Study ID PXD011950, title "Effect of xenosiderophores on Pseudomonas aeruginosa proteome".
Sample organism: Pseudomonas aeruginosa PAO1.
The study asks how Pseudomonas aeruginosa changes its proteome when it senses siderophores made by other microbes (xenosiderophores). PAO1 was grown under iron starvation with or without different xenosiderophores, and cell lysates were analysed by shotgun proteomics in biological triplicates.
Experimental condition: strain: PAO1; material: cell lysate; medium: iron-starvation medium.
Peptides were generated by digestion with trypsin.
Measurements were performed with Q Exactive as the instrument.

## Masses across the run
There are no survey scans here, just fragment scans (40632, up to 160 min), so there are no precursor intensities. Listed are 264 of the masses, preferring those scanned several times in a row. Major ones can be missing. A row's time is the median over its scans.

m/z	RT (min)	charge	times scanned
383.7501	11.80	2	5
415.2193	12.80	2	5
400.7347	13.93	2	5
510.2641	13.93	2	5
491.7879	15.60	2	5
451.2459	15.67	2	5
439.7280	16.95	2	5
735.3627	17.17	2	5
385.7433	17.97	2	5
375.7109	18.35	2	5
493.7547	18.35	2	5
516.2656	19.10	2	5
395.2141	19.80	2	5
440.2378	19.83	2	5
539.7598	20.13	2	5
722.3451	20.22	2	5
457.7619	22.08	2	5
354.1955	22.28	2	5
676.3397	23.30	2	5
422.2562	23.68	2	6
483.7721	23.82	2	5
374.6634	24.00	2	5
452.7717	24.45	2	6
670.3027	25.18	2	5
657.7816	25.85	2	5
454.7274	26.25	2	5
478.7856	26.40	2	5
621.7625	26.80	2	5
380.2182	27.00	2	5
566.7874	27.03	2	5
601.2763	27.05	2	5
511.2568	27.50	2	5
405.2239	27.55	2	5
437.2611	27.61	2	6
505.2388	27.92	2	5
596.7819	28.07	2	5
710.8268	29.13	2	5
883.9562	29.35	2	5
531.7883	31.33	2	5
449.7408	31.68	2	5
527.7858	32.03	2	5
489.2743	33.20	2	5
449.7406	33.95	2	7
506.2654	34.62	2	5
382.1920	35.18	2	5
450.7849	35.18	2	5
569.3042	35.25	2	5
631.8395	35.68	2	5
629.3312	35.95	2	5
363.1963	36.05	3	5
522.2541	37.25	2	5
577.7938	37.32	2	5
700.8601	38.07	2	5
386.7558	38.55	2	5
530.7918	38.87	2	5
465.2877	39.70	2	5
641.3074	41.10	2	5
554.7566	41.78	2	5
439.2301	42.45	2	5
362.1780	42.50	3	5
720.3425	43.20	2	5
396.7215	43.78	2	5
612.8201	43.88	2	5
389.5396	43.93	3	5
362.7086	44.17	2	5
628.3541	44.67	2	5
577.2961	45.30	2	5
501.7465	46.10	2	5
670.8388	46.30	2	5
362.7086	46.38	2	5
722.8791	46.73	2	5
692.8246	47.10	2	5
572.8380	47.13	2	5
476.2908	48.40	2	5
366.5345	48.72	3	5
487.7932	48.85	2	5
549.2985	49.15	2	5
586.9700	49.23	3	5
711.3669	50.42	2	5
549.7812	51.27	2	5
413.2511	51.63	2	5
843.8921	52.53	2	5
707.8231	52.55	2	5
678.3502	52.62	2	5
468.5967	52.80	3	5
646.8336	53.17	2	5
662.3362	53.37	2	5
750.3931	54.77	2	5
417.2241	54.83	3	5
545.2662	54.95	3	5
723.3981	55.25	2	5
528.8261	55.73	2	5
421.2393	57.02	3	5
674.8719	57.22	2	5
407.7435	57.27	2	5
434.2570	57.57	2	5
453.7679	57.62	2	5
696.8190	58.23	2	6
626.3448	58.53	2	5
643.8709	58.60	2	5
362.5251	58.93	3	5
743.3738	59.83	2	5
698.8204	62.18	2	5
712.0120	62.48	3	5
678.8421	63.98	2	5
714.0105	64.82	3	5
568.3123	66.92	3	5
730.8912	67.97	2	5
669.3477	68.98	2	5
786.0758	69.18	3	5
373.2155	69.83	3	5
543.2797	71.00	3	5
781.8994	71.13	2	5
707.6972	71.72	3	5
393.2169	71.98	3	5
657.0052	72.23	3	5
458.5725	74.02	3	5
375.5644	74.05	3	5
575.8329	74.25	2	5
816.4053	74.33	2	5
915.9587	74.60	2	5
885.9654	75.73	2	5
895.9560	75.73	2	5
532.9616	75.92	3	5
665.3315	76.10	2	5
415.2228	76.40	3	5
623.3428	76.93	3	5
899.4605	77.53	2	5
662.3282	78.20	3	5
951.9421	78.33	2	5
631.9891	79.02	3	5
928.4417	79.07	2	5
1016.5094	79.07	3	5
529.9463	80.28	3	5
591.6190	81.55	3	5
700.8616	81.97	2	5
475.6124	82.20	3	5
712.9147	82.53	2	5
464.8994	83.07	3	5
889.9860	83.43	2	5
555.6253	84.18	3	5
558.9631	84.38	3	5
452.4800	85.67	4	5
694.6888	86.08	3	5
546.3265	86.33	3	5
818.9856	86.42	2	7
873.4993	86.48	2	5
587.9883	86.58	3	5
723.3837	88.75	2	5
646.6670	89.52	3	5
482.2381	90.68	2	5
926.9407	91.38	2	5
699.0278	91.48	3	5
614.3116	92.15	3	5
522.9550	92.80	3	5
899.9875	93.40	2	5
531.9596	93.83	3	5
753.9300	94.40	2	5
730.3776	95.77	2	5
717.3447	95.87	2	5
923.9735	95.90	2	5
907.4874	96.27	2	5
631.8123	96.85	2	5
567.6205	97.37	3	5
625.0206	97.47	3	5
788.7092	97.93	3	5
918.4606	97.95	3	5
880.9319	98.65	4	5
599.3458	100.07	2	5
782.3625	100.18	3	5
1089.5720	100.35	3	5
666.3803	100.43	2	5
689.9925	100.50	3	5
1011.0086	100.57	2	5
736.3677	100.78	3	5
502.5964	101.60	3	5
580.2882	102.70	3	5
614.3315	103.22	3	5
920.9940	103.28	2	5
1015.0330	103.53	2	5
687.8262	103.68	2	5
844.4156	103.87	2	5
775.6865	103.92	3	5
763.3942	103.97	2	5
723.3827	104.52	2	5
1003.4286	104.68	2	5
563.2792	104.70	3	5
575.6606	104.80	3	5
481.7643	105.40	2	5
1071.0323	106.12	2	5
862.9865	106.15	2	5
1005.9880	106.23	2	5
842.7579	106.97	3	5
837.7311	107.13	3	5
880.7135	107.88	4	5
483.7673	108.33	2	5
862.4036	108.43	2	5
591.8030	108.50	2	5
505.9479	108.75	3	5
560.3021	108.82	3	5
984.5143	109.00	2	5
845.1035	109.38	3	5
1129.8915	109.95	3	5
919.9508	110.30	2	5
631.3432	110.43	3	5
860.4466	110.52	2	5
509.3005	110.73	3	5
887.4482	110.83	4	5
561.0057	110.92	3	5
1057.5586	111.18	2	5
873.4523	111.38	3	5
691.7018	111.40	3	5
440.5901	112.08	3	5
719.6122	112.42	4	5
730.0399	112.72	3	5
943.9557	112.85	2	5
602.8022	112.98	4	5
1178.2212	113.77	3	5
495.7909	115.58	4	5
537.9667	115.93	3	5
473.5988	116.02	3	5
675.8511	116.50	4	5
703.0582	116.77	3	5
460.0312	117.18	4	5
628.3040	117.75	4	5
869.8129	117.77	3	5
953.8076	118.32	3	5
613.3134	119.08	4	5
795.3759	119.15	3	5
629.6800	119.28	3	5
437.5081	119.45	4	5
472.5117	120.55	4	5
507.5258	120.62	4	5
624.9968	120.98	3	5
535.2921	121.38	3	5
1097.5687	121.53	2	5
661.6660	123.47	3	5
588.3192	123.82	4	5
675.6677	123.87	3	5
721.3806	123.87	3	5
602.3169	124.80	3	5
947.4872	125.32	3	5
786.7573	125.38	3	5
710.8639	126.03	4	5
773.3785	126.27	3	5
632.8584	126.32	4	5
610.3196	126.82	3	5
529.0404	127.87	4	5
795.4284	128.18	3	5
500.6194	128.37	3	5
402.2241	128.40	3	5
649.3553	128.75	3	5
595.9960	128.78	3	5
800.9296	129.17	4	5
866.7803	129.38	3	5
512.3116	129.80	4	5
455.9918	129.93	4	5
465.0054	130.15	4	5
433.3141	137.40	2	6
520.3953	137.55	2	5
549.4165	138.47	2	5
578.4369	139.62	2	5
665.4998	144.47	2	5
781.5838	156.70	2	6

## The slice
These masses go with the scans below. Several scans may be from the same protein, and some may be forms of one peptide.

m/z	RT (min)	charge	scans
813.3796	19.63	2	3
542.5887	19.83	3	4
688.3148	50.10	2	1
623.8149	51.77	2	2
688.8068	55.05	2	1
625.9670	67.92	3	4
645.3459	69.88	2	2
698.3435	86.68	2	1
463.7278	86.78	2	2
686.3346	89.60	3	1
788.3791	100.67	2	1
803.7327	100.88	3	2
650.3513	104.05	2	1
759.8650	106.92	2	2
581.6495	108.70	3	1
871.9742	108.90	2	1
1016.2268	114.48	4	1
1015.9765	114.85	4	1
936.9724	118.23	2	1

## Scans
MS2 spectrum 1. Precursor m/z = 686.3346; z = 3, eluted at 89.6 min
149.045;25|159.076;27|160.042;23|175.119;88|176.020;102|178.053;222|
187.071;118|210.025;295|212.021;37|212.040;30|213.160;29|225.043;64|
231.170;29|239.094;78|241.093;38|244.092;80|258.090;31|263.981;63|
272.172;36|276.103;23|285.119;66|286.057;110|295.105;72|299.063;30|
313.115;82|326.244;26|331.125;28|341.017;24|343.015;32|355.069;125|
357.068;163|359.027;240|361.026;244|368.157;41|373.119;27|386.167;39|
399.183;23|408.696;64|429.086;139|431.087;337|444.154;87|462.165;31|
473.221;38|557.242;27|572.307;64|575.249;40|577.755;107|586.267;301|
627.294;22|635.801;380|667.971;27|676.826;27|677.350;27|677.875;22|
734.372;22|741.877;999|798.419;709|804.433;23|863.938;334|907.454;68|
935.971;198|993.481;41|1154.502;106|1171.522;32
Match: ADGSMLLVVPEEC(+57.02)RNNPR
Probability: 99%
Could also be: none
Peaks accounted for: 159.076 (a2); 175.119 (y1); 187.071 (b2); 213.160 (internal LV); 244.092 (b3); 258.090 (internal GSM-H2O); 272.172 (y2); 276.103 (internal GSM); 313.115 (b4-H2O); 326.244 (internal LLV); 331.125 (b4); 408.696 (y6++); 444.154 (b5-H2O); 462.165 (b5); 473.221 (y7++); 557.242 (b6-H2O); 575.249 (b6); 577.755 (y9-NH3++); 586.267 (y9++); 627.294 (y10-NH3++); 635.801 (y10++); 676.826 (y11-NH3++); 741.877 (y12++); 798.419 (y13++); 863.938 (y14++); 907.454 (y15++); 935.971 (y16++); 993.481 (y17++); 1154.502 (y9-NH3); 1171.522 (y9)

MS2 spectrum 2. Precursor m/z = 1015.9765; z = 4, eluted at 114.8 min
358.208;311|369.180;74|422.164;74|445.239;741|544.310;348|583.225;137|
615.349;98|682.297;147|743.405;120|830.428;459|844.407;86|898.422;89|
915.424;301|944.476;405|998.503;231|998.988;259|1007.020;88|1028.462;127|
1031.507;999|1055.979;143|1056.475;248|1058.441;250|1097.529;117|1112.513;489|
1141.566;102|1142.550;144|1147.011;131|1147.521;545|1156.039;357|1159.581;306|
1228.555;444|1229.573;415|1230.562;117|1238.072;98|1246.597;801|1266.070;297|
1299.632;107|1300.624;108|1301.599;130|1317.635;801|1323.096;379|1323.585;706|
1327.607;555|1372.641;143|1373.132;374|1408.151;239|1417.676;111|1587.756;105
Match: MNAHEVNFDGLVGPTHNYGGLSYGNVASQSNSQAVSNPK
Probability: 99%
Could also be: none
Peaks accounted for: 358.208 (y3); 422.164 (internal SYGN); 445.239 (y4); 544.310 (y5); 583.225 (b5); 615.349 (y6); 682.297 (b6); 743.405 (y7); 830.428 (y8); 915.424 (b26+++); 944.476 (y9); 1031.507 (y10); 1055.979 (b20++); 1056.475 (b20++ isotope); 1058.441 (b9); 1112.513 (b21++); 1141.566 (y11-H2O); 1142.550 (y11-NH3); 1147.011 (b22-H2O++); 1147.521 (b22-NH3++); 1156.039 (b22++); 1159.581 (y11); 1228.555 (b11); 1229.573 (y12-NH3); 1246.597 (y12); 1266.070 (b24++); 1299.632 (y13-H2O); 1300.624 (y13-NH3); 1317.635 (y13); 1323.096 (b25++); 1327.607 (b12); 1372.641 (b26++); 1373.132 (b26++ isotope); 1408.151 (b27++); 1587.756 (y16)

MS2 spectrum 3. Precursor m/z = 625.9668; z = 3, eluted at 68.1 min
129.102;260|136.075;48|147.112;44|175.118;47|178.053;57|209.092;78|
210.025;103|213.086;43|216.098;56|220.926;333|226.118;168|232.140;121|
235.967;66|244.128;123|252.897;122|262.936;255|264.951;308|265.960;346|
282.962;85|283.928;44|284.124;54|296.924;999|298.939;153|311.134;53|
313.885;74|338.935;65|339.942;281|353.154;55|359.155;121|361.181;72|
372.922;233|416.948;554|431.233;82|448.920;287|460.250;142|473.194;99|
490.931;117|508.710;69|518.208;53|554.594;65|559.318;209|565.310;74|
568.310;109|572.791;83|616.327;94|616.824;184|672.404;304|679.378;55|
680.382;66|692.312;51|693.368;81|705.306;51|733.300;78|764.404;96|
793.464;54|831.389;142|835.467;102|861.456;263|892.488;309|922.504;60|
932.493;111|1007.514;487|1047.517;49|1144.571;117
Match: no confident match

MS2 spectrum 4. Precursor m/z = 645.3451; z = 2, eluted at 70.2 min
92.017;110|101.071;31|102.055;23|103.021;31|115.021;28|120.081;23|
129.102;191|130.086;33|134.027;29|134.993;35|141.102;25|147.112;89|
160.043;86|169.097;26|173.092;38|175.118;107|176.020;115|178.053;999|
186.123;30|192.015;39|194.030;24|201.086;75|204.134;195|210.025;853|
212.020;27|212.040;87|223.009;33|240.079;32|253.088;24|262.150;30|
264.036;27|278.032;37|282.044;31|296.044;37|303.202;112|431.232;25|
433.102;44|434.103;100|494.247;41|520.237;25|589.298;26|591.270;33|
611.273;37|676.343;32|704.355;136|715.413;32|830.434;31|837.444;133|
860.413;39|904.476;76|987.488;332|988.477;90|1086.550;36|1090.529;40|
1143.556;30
Match: LFRGDSPVDVGK
Probability: 90%
Could also be: none
Peaks accounted for: 120.081 (imm. F); 129.102 (y1-H2O); 130.086 (y1-NH3); 147.112 (y1); 186.123 (y2-H2O); 204.134 (y2); 303.202 (y3); 494.247 (b9++); 676.343 (b6); 987.488 (b9); 1086.550 (b10)

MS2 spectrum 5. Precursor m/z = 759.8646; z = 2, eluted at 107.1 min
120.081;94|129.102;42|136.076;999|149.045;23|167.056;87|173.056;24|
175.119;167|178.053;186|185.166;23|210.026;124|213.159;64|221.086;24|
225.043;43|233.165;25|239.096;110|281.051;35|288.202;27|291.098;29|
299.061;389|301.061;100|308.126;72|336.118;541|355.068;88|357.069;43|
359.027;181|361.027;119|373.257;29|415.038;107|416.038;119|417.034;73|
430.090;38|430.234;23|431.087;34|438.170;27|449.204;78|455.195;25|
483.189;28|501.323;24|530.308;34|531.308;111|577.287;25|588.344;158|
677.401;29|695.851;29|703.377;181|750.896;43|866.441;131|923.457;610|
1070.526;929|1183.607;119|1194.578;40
Match: DGYIFGYDSQVVR
Probability: 99%
Could also be: none
Peaks accounted for: 120.081 (imm. F); 136.076 (imm. Y); 173.056 (b2); 175.119 (y1); 308.126 (a3); 336.118 (b3); 373.257 (y3); 449.204 (b4); 483.189 (internal FGYD); 501.323 (y4); 588.344 (y5); 703.377 (y6); 866.441 (y7); 923.457 (y8); 1070.526 (y9); 1183.607 (y10)

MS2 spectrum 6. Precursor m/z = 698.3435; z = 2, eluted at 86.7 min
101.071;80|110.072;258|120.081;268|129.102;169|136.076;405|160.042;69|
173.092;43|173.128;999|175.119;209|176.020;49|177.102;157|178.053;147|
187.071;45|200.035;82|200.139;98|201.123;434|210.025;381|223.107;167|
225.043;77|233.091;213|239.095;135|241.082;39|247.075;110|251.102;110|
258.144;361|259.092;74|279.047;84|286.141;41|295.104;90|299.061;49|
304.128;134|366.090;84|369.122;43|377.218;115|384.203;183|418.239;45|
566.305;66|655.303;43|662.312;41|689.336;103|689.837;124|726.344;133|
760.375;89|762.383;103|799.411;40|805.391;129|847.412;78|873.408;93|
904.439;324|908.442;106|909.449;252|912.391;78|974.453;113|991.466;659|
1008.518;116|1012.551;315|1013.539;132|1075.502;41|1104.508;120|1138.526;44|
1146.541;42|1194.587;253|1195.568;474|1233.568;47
Match: SLGFSGSDEEVIR
Probability: 99%
Could also be: none
Peaks accounted for: 120.081 (imm. F); 173.128 (a2); 175.119 (y1); 201.123 (b2); 241.082 (internal EE-H2O); 258.144 (b3); 259.092 (internal EE); 689.336 (precursor-H2O++); 689.837 (precursor-H2O++ isotope); 760.375 (y6); 847.412 (y7); 904.439 (y8); 991.466 (y9); 1138.526 (y10); 1195.568 (y11)
Probably co-isolated: YSATTFAGHLAEE (2+, m/z 698.82): 251.102 (b2); 655.303 (y6); 726.344 (y7); 873.408 (y8); 974.453 (y9); 1075.502 (y10); 1146.541 (y11); 1233.568 (y12)

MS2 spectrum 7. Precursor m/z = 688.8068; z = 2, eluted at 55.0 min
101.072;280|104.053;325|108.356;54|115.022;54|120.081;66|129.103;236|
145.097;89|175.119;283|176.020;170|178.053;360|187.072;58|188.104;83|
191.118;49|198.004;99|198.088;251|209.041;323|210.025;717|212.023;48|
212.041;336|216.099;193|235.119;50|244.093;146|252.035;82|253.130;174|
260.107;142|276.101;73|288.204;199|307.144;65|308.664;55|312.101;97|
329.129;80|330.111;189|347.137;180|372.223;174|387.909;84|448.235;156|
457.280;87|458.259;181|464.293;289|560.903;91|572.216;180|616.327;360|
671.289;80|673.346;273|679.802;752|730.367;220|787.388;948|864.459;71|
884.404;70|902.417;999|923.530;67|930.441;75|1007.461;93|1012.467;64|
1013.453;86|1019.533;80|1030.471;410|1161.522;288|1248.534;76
Match: QSMQN(+0.98)GGGPAC(+57.02)LR
Probability: 99%
Could also be: none
Peaks accounted for: 101.072 (a1); 104.053 (imm. M); 175.119 (y1); 188.104 (a2); 198.088 (b2-H2O); 216.099 (b2); 244.093 (internal QN(+0.98)); 260.107 (internal MQ); 288.204 (y2); 329.129 (b3-H2O); 330.111 (b3-NH3); 347.137 (b3); 448.235 (y3); 572.216 (b5-H2O); 616.327 (y5); 673.346 (y6); 679.802 (precursor-H2O++); 730.367 (y7); 787.388 (y8); 902.417 (y9); 1013.453 (y10-NH3); 1030.471 (y10); 1161.522 (y11); 1248.534 (y12)

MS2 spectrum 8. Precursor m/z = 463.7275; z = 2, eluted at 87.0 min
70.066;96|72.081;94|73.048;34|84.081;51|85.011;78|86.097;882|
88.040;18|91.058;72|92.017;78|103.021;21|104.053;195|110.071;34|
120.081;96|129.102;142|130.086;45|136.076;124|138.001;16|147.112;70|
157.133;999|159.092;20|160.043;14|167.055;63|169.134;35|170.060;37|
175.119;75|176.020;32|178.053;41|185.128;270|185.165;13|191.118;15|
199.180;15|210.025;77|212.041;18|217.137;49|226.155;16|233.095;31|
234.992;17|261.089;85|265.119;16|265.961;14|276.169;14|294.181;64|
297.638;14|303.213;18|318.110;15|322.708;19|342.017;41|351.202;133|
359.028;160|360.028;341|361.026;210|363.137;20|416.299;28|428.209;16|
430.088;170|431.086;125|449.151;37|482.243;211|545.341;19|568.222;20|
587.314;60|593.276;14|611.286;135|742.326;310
Match: ALMEMGFK
Probability: 99%
Could also be: none
Peaks accounted for: 84.081 (imm. K-NH3); 86.097 (imm. L/I); 104.053 (imm. M); 120.081 (imm. F); 129.102 (y1-H2O); 130.086 (y1-NH3); 147.112 (y1); 157.133 (a2); 185.128 (b2); 233.095 (internal ME-CO); 261.089 (internal ME); 276.169 (y2-H2O); 294.181 (y2); 318.110 (internal EMG); 351.202 (y3); 428.209 (y7++); 449.151 (internal MEMG); 482.243 (y4); 593.276 (y5-H2O); 611.286 (y5); 742.326 (y6)

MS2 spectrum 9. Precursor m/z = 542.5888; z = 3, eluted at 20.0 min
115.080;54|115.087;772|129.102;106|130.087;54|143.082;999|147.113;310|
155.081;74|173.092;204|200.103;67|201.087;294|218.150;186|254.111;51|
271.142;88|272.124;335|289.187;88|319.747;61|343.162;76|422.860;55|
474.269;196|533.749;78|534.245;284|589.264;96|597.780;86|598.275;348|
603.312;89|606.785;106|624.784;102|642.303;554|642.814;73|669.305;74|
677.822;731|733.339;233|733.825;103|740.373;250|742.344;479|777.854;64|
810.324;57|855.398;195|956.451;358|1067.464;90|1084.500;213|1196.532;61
Match: AAEAAQQTDHEGQAAK
Probability: 99%
Could also be: none
Peaks accounted for: 115.087 (a2); 129.102 (y1-H2O); 130.087 (y1-NH3); 143.082 (b2); 147.113 (y1); 173.092 (internal AE-CO); 200.103 (internal AQ); 201.087 (internal AE); 218.150 (y2); 254.111 (b3-H2O); 271.142 (internal AAQ); 272.124 (b3); 289.187 (y3); 343.162 (b4); 474.269 (y5); 533.749 (y10-H2O++); 534.245 (y10-NH3++); 597.780 (y11-H2O++); 598.275 (y11-NH3++); 603.312 (y6); 606.785 (y11++); 642.303 (y12++); 669.305 (y13-NH3++); 677.822 (y13++); 733.339 (y14-H2O++); 733.825 (y14-NH3++); 740.373 (y7); 742.344 (y14++); 777.854 (y15++); 855.398 (y8); 956.451 (y9); 1084.500 (y10)

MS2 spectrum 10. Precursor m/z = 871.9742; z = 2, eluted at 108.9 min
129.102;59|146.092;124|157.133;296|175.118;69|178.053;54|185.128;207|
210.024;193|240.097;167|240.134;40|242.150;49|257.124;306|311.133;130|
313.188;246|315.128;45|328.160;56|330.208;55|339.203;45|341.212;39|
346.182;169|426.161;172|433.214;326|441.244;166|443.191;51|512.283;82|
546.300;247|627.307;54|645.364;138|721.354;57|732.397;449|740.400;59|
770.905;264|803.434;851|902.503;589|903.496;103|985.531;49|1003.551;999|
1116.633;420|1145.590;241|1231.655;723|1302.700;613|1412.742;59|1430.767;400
Match: AIQQADLTVASVLSGNR
Probability: 99%
Could also be: none
Peaks accounted for: 157.133 (a2); 175.118 (y1); 185.128 (b2); 242.150 (internal IQ); 257.124 (internal QQ); 313.188 (b3); 315.128 (internal QAD); 328.160 (internal QQA); 346.182 (y3); 433.214 (y4); 441.244 (b4); 512.283 (b5); 546.300 (y5); 627.307 (b6); 645.364 (y6); 732.397 (y7); 770.905 (y15-H2O++); 803.434 (y8); 902.503 (y9); 985.531 (y10-H2O); 1003.551 (y10); 1116.633 (y11); 1231.655 (y12); 1302.700 (y13); 1412.742 (y14-H2O); 1430.767 (y14)

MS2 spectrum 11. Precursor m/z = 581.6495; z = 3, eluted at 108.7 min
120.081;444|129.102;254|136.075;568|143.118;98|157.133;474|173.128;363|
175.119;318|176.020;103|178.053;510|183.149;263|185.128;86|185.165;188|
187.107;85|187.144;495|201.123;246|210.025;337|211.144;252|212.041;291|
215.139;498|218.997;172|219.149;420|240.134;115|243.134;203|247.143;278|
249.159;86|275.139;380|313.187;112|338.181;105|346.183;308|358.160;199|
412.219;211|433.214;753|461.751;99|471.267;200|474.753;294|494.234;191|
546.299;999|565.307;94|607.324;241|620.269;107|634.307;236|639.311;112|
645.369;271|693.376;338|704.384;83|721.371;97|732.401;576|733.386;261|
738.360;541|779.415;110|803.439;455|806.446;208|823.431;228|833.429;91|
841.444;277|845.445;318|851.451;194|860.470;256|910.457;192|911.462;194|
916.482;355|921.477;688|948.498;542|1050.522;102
The same neutral mass as scan 10, at another charge and at about the same time. Recurring here: that scan's b3, y1, y3, y4, y5, y6, y7 and y8.
Match: AIQQADLTVASVLSGNR
Probability: 99%
Could also be: none
Peaks accounted for: 157.133 (a2); 175.119 (y1); 185.128 (b2); 313.187 (b3); 346.183 (y3); 433.214 (y4); 546.299 (y5); 607.324 (y12-H2O++); 645.369 (y6); 732.401 (y7); 803.439 (y8); 823.431 (b8-H2O); 841.444 (b8)

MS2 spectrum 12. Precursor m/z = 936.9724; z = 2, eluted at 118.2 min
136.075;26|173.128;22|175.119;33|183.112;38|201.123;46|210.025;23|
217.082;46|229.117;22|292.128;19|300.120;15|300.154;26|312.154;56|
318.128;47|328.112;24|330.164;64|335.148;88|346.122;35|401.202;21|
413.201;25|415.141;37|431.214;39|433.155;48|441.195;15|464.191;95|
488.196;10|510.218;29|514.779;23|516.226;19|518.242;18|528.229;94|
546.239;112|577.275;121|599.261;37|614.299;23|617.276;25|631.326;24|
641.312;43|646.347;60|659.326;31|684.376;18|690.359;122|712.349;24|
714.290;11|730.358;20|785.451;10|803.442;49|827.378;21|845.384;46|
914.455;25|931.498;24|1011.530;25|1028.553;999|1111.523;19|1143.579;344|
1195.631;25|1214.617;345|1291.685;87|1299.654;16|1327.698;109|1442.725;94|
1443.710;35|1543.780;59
Match: LSETDLADPQLLLEC(+57.02)R
Probability: 99%
Could also be: none
Peaks accounted for: 173.128 (a2); 175.119 (y1); 183.112 (b2-H2O); 201.123 (b2); 217.082 (internal SE); 229.117 (internal DL); 300.120 (internal SET-H2O); 300.154 (internal DLA); 312.154 (b3-H2O); 318.128 (internal SET); 328.112 (internal ETD-H2O); 330.164 (b3); 335.148 (y2); 346.122 (internal ETD); 401.202 (internal TDLA); 413.201 (b4-H2O); 431.214 (b4); 433.155 (internal SETD); 464.191 (y3); 514.779 (y8++); 518.242 (a5); 528.229 (b5-H2O); 546.239 (b5); 577.275 (y4); 631.326 (a6); 641.312 (b6-H2O); 659.326 (b6); 690.359 (y5); 712.349 (b7-H2O); 730.358 (b7); 803.442 (y6); 827.378 (b8-H2O); 845.384 (b8); 931.498 (y7); 1011.530 (y8-NH3); 1028.553 (y8); 1143.579 (y9); 1214.617 (y10); 1327.698 (y11); 1442.725 (y12); 1543.780 (y13)

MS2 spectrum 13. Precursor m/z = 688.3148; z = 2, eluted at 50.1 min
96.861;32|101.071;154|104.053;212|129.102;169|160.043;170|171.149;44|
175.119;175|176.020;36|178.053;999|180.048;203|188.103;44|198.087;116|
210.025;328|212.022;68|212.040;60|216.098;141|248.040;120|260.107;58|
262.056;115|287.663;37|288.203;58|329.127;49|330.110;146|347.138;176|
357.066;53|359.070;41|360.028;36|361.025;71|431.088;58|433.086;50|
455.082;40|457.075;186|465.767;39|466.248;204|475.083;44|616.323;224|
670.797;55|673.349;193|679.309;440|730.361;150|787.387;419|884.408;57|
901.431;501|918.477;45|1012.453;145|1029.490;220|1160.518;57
Against scan 7, the neutral mass is about 0.98 Da lighter. The peaks in common include scan 7's b2, b3, y1, y2, y5, y6, y7 and y8. Moved by the same mass: that scan's y9 to 901.431, y10 to 1029.490, y11 to 1160.518.
Match: QSMQNGGGPAC(+57.02)LR
Probability: 99%
Could also be: none
Peaks accounted for: 101.071 (a1); 104.053 (imm. M); 175.119 (y1); 188.103 (a2); 198.087 (b2-H2O); 216.098 (b2); 260.107 (internal MQ); 288.203 (y2); 329.127 (b3-H2O); 330.110 (b3-NH3); 347.138 (b3); 616.323 (y5); 673.349 (y6); 679.309 (precursor-H2O++); 730.361 (y7); 787.387 (y8); 884.408 (y9-NH3); 901.431 (y9); 1012.453 (y10-NH3); 1029.490 (y10); 1160.518 (y11)

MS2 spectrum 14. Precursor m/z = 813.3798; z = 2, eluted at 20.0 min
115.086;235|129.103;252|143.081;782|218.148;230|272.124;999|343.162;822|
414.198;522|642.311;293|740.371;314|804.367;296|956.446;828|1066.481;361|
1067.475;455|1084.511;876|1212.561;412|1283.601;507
Same neutral mass as scan 9, in a different charge state and at about the same time. Shared peaks include that scan's b2, b3, b4, y2, y7, y9, y10 and y12++.
Match: AAEAAQQTDHEGQAAK
Probability: 99%
Could also be: none
Peaks accounted for: 115.086 (a2); 129.103 (y1-H2O); 143.081 (b2); 218.148 (y2); 272.124 (b3); 343.162 (b4); 414.198 (b5); 642.311 (y12++); 740.371 (y7); 804.367 (precursor-H2O++); 956.446 (y9); 1066.481 (y10-H2O); 1067.475 (y10-NH3); 1084.511 (y10); 1212.561 (y11); 1283.601 (y12)

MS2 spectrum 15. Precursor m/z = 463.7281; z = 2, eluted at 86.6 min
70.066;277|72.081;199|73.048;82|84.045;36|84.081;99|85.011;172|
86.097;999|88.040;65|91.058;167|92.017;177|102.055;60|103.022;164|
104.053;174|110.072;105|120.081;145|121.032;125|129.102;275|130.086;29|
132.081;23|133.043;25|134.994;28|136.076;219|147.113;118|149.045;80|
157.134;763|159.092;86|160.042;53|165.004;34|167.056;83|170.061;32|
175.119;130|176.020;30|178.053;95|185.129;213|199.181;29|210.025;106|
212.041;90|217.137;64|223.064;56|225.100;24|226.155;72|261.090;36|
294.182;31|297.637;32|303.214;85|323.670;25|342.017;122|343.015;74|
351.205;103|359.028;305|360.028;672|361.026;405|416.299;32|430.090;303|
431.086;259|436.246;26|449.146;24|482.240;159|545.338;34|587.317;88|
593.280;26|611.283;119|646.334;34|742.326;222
Same precursor as scan 8 and at about the same time. The peaks in common include that scan's b2, y1, y2, y3, y4, y5 and y6.
Match: ALMEMGFK
Probability: 99%
Could also be: none
Peaks accounted for: 84.045 (imm. E-H2O); 84.081 (imm. K-NH3); 86.097 (imm. L/I); 102.055 (imm. E); 104.053 (imm. M); 120.081 (imm. F); 129.102 (y1-H2O); 130.086 (y1-NH3); 147.113 (y1); 157.134 (a2); 185.129 (b2); 294.182 (y2); 297.637 (y5-NH3++); 351.205 (y3); 482.240 (y4); 593.280 (y5-H2O); 611.283 (y5); 742.326 (y6)

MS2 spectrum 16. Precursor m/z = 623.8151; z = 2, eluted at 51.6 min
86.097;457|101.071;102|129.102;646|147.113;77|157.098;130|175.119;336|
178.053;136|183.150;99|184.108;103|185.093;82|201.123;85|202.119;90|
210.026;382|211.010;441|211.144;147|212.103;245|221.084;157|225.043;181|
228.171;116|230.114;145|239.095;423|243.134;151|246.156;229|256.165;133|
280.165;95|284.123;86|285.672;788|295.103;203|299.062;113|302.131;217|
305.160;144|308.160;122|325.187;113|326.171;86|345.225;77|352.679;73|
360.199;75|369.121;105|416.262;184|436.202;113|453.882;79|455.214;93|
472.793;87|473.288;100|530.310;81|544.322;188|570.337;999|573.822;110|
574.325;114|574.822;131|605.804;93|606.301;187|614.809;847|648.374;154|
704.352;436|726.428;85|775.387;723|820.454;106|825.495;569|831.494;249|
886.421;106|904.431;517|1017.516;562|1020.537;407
Match: QTLEAC(+57.02)QAVAR
Probability: 99%
Could also be: none
Peaks accounted for: 86.097 (imm. L/I); 101.071 (a1); 175.119 (y1); 202.119 (a2); 212.103 (b2-H2O); 230.114 (b2); 246.156 (y2); 325.187 (b3-H2O); 326.171 (b3-NH3); 345.225 (y3); 352.679 (y6++); 416.262 (y4); 455.214 (b4-NH3); 544.322 (y5); 614.809 (precursor-H2O++); 704.352 (y6); 775.387 (y7); 886.421 (y8-H2O); 904.431 (y8); 1017.516 (y9)

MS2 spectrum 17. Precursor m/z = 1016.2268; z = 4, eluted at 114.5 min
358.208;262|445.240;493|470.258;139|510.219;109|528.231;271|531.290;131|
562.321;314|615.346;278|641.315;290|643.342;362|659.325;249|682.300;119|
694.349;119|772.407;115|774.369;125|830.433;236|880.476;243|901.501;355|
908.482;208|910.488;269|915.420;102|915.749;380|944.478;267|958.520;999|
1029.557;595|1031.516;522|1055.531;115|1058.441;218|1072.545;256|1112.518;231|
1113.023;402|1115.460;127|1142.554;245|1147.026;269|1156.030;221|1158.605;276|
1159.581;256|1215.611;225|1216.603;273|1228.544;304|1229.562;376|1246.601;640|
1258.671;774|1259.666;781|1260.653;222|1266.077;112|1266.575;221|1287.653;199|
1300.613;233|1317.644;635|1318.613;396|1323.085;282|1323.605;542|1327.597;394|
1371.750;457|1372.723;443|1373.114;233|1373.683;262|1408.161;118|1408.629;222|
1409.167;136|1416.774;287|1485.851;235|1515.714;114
Match: MNAHEVNFDGLVGPTHNYGGLSYGNVASQSNSQAVSNPK picked at isotope +1
Probability: 75%
Could also be: MNAHEVNFDGLVGPTHNYGGLSYGN(+0.98)VASQSNSQAVSNPK 15%
Deamidation and a 13C precursor both add about 1 Da.
Peaks accounted for (top candidate): 358.208 (y3); 445.240 (y4); 615.346 (y6); 659.325 (y13++); 682.300 (b6); 830.433 (y8); 915.420 (b26+++); 915.749 (b26+++ isotope); 944.478 (y9); 1031.516 (y10); 1058.441 (b9); 1112.518 (b21++); 1113.023 (b21++ isotope); 1115.460 (b10); 1142.554 (y11-NH3); 1147.026 (b22-H2O++); 1156.030 (b22++); 1159.581 (y11); 1228.544 (b11); 1229.562 (y12-NH3); 1246.601 (y12); 1266.077 (b24++); 1266.575 (b24++ isotope); 1300.613 (y13-NH3); 1317.644 (y13); 1323.085 (b25++); 1327.597 (b12); 1408.161 (b27++); 1515.714 (b29++)

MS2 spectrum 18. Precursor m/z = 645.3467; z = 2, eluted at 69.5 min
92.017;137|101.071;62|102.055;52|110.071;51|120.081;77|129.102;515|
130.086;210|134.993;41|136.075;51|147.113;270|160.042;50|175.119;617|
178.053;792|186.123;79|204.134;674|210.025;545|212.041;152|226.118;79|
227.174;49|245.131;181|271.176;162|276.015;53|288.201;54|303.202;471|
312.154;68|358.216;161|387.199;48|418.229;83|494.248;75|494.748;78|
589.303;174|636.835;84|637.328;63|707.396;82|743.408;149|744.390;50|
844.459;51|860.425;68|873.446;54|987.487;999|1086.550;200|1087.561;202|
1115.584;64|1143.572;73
The same precursor as scan 4. The peaks in common include that scan's b9, b9++, b10, y1, y2 and y3.
Match: LFRGDSPVDVGK
Probability: 99%
Could also be: none
Peaks accounted for: 120.081 (imm. F); 129.102 (y1-H2O); 130.086 (y1-NH3); 147.113 (y1); 186.123 (y2-H2O); 204.134 (y2); 303.202 (y3); 312.154 (internal PVD); 387.199 (b7++); 418.229 (y4); 494.248 (b9++); 494.748 (b9++ isotope); 589.303 (b5); 636.835 (precursor-NH3++); 987.487 (b9); 1086.550 (b10); 1087.561 (b10 isotope); 1115.584 (a11); 1143.572 (b11)

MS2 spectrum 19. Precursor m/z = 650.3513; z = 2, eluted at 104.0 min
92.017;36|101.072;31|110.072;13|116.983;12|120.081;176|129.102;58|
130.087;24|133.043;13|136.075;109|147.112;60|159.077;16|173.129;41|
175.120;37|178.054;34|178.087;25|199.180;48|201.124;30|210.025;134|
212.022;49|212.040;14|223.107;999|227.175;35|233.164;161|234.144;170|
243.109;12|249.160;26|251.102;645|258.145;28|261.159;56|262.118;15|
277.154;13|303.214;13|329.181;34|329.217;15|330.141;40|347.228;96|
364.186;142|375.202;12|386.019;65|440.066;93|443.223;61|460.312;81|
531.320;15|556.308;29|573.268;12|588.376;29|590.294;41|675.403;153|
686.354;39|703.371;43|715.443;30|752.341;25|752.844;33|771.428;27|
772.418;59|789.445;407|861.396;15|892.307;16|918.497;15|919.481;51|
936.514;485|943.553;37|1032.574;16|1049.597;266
Match: SYLFNSQLLSK
Probability: 99%
Could also be: none
Peaks accounted for: 101.072 (imm. Q); 120.081 (imm. F); 129.102 (y1-H2O); 130.087 (y1-NH3); 136.075 (imm. Y); 147.112 (y1); 173.129 (internal LS-CO); 199.180 (internal LL-CO); 201.124 (internal LS); 223.107 (a2); 227.175 (internal LL); 233.164 (internal LF-CO); 234.144 (y2); 249.160 (internal YL-CO); 251.102 (b2); 261.159 (internal LF); 262.118 (internal FN); 277.154 (internal YL); 329.181 (internal SQL); 329.217 (y3-H2O); 330.141 (internal NSQ); 347.228 (y3); 364.186 (b3); 375.202 (internal LFN); 443.223 (internal NSQL); 460.312 (y4); 588.376 (y5); 675.403 (y6); 771.428 (y7-H2O); 772.418 (y7-NH3); 789.445 (y7); 918.497 (y8-H2O); 919.481 (y8-NH3); 936.514 (y8); 1032.574 (y9-NH3); 1049.597 (y9)

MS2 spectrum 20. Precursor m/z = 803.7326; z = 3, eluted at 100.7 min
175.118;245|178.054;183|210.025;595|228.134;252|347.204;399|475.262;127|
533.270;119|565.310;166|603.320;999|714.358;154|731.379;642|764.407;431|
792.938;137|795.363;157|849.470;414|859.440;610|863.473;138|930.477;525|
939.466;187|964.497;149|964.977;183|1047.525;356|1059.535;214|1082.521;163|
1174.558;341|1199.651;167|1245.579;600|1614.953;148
Match: SVHQIAGAVDSVADEAQQGAQTAR
Probability: 99%
Could also be: none
Peaks accounted for: 175.118 (y1); 228.134 (internal GAV); 347.204 (y3); 475.262 (y4); 533.270 (b11++); 565.310 (b5); 603.320 (y6); 714.358 (y7-NH3); 731.379 (y7); 764.407 (b8); 859.440 (y8); 863.473 (b9); 930.477 (y9); 1047.525 (b11-H2O); 1082.521 (b22++); 1245.579 (y12)

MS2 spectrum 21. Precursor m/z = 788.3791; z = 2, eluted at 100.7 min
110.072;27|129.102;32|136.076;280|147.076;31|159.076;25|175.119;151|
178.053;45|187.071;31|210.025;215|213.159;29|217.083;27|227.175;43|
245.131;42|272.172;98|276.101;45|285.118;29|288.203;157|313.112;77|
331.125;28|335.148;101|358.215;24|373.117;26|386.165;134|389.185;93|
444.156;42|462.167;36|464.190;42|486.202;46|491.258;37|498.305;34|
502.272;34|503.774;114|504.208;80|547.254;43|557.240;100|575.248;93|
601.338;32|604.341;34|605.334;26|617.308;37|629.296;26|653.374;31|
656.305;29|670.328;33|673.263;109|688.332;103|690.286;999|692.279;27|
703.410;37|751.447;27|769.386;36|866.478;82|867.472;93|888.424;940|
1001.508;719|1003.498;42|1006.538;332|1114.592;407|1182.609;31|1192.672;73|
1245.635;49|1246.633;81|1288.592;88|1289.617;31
Against scan 1, the neutral mass is about 481.24 Da lighter. The peaks in common include scan 1's b2, b4, b5, b6 and y1. Moved by the same mass: scan 1's y9 to 690.286 (y5 here).
Match: ADGSMLLVVPEEC(+57.02)R
Probability: 99%
Could also be: none
Peaks accounted for: 159.076 (a2); 175.119 (y1); 187.071 (b2); 213.159 (internal LV); 227.175 (internal LL); 245.131 (internal ML); 276.101 (internal GSM); 313.112 (b4-H2O); 331.125 (b4); 335.148 (y2); 358.215 (internal MLL); 389.185 (internal GSML); 444.156 (b5-H2O); 462.167 (b5); 464.190 (y3); 547.254 (a6); 557.240 (b6-H2O); 575.248 (b6); 670.328 (b7-H2O); 673.263 (y5-NH3); 688.332 (b7); 690.286 (y5); 769.386 (b8-H2O); 888.424 (y7); 1001.508 (y8); 1114.592 (y9); 1245.635 (y10)
Probably co-isolated: VRIEPGVQSNTSEVYVLSQTR (3+, m/z 788.08): 491.258 (y4); 498.305 (b4); 604.341 (y5); 703.410 (y6); 751.447 (b7); 866.478 (y7)

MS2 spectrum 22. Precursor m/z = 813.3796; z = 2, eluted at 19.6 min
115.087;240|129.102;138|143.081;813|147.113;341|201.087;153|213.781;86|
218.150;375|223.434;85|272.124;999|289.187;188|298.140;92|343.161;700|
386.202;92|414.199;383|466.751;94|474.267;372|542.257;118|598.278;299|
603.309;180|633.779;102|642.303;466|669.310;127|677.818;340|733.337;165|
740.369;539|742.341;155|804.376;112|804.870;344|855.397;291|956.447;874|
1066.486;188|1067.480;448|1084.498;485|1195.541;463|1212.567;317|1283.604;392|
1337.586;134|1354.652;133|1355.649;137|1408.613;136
Same neutral mass as scan 9, at another charge and at about the same time. Recurring here: scan 9's y6, y7, y8, y9, y10, y12++, y13++ and y14++.
Match: AAEAAQQTDHEGQAAK
Probability: 99%
Could also be: none
Peaks accounted for: 115.087 (a2); 129.102 (y1-H2O); 143.081 (b2); 147.113 (y1); 201.087 (internal AE); 218.150 (y2); 272.124 (b3); 289.187 (y3); 343.161 (b4); 386.202 (a5); 414.199 (b5); 474.267 (y5); 542.257 (b6); 598.278 (y11-NH3++); 603.309 (y6); 642.303 (y12++); 669.310 (y13-NH3++); 677.818 (y13++); 733.337 (y14-H2O++); 740.369 (y7); 742.341 (y14++); 804.376 (precursor-H2O++); 804.870 (precursor-NH3++); 855.397 (y8); 956.447 (y9); 1066.486 (y10-H2O); 1067.480 (y10-NH3); 1084.498 (y10); 1195.541 (y11-NH3); 1212.567 (y11); 1283.604 (y12); 1337.586 (b13); 1408.613 (b14)

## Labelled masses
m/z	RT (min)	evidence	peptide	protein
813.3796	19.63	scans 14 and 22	AAEAAQQTDHEGQAAK	ctpM
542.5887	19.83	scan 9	AAEAAQQTDHEGQAAK	ctpM
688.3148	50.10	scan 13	QSMQNGGGPAC(+57.02)LR	astB
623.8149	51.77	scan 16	QTLEAC(+57.02)QAVAR	astB
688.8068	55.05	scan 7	QSMQN(+0.98)GGGPAC(+57.02)LR	astB
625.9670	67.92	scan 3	unlabelled	-
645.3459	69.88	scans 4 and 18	LFRGDSPVDVGK	ctpM
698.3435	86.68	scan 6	SLGFSGSDEEVIR	astB
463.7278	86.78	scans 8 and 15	ALMEMGFK	astB
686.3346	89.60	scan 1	ADGSMLLVVPEEC(+57.02)RNNPR	astB
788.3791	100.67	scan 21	ADGSMLLVVPEEC(+57.02)R	astB
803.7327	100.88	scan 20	SVHQIAGAVDSVADEAQQGAQTAR	ctpM
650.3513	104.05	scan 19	SYLFNSQLLSK	astB
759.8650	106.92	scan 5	DGYIFGYDSQVVR	ctpM
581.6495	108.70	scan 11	AIQQADLTVASVLSGNR	acnA
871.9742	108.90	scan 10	AIQQADLTVASVLSGNR	acnA
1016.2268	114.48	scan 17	MNAHEVNFDGLVGPTHNYGGLSYGNVASQSNSQAVSNPK picked at isotope +1 (uncertain)	astB
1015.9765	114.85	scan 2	MNAHEVNFDGLVGPTHNYGGLSYGNVASQSNSQAVSNPK	astB
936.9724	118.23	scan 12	LSETDLADPQLLLEC(+57.02)R	astB

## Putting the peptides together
- Scans 1, 2, 6, 7, 8, 12, 13, 15, 16, 17, 19 and 21: 9 peptides of N-succinylarginine dihydrolase (astB, O50175). These scans cover residues 1-39, 51-58, 75-87, 215-225, 308-336, 361-373 and 412-427 of its 448 residues.
- Scans 4, 5, 9, 14, 18, 20 and 22: 4 peptides of Methyl-accepting chemotaxis protein CtpM (ctpM, Q9I0I6). These scans cover residues 97-121, 342-357 and 520-543 of its 561 residues.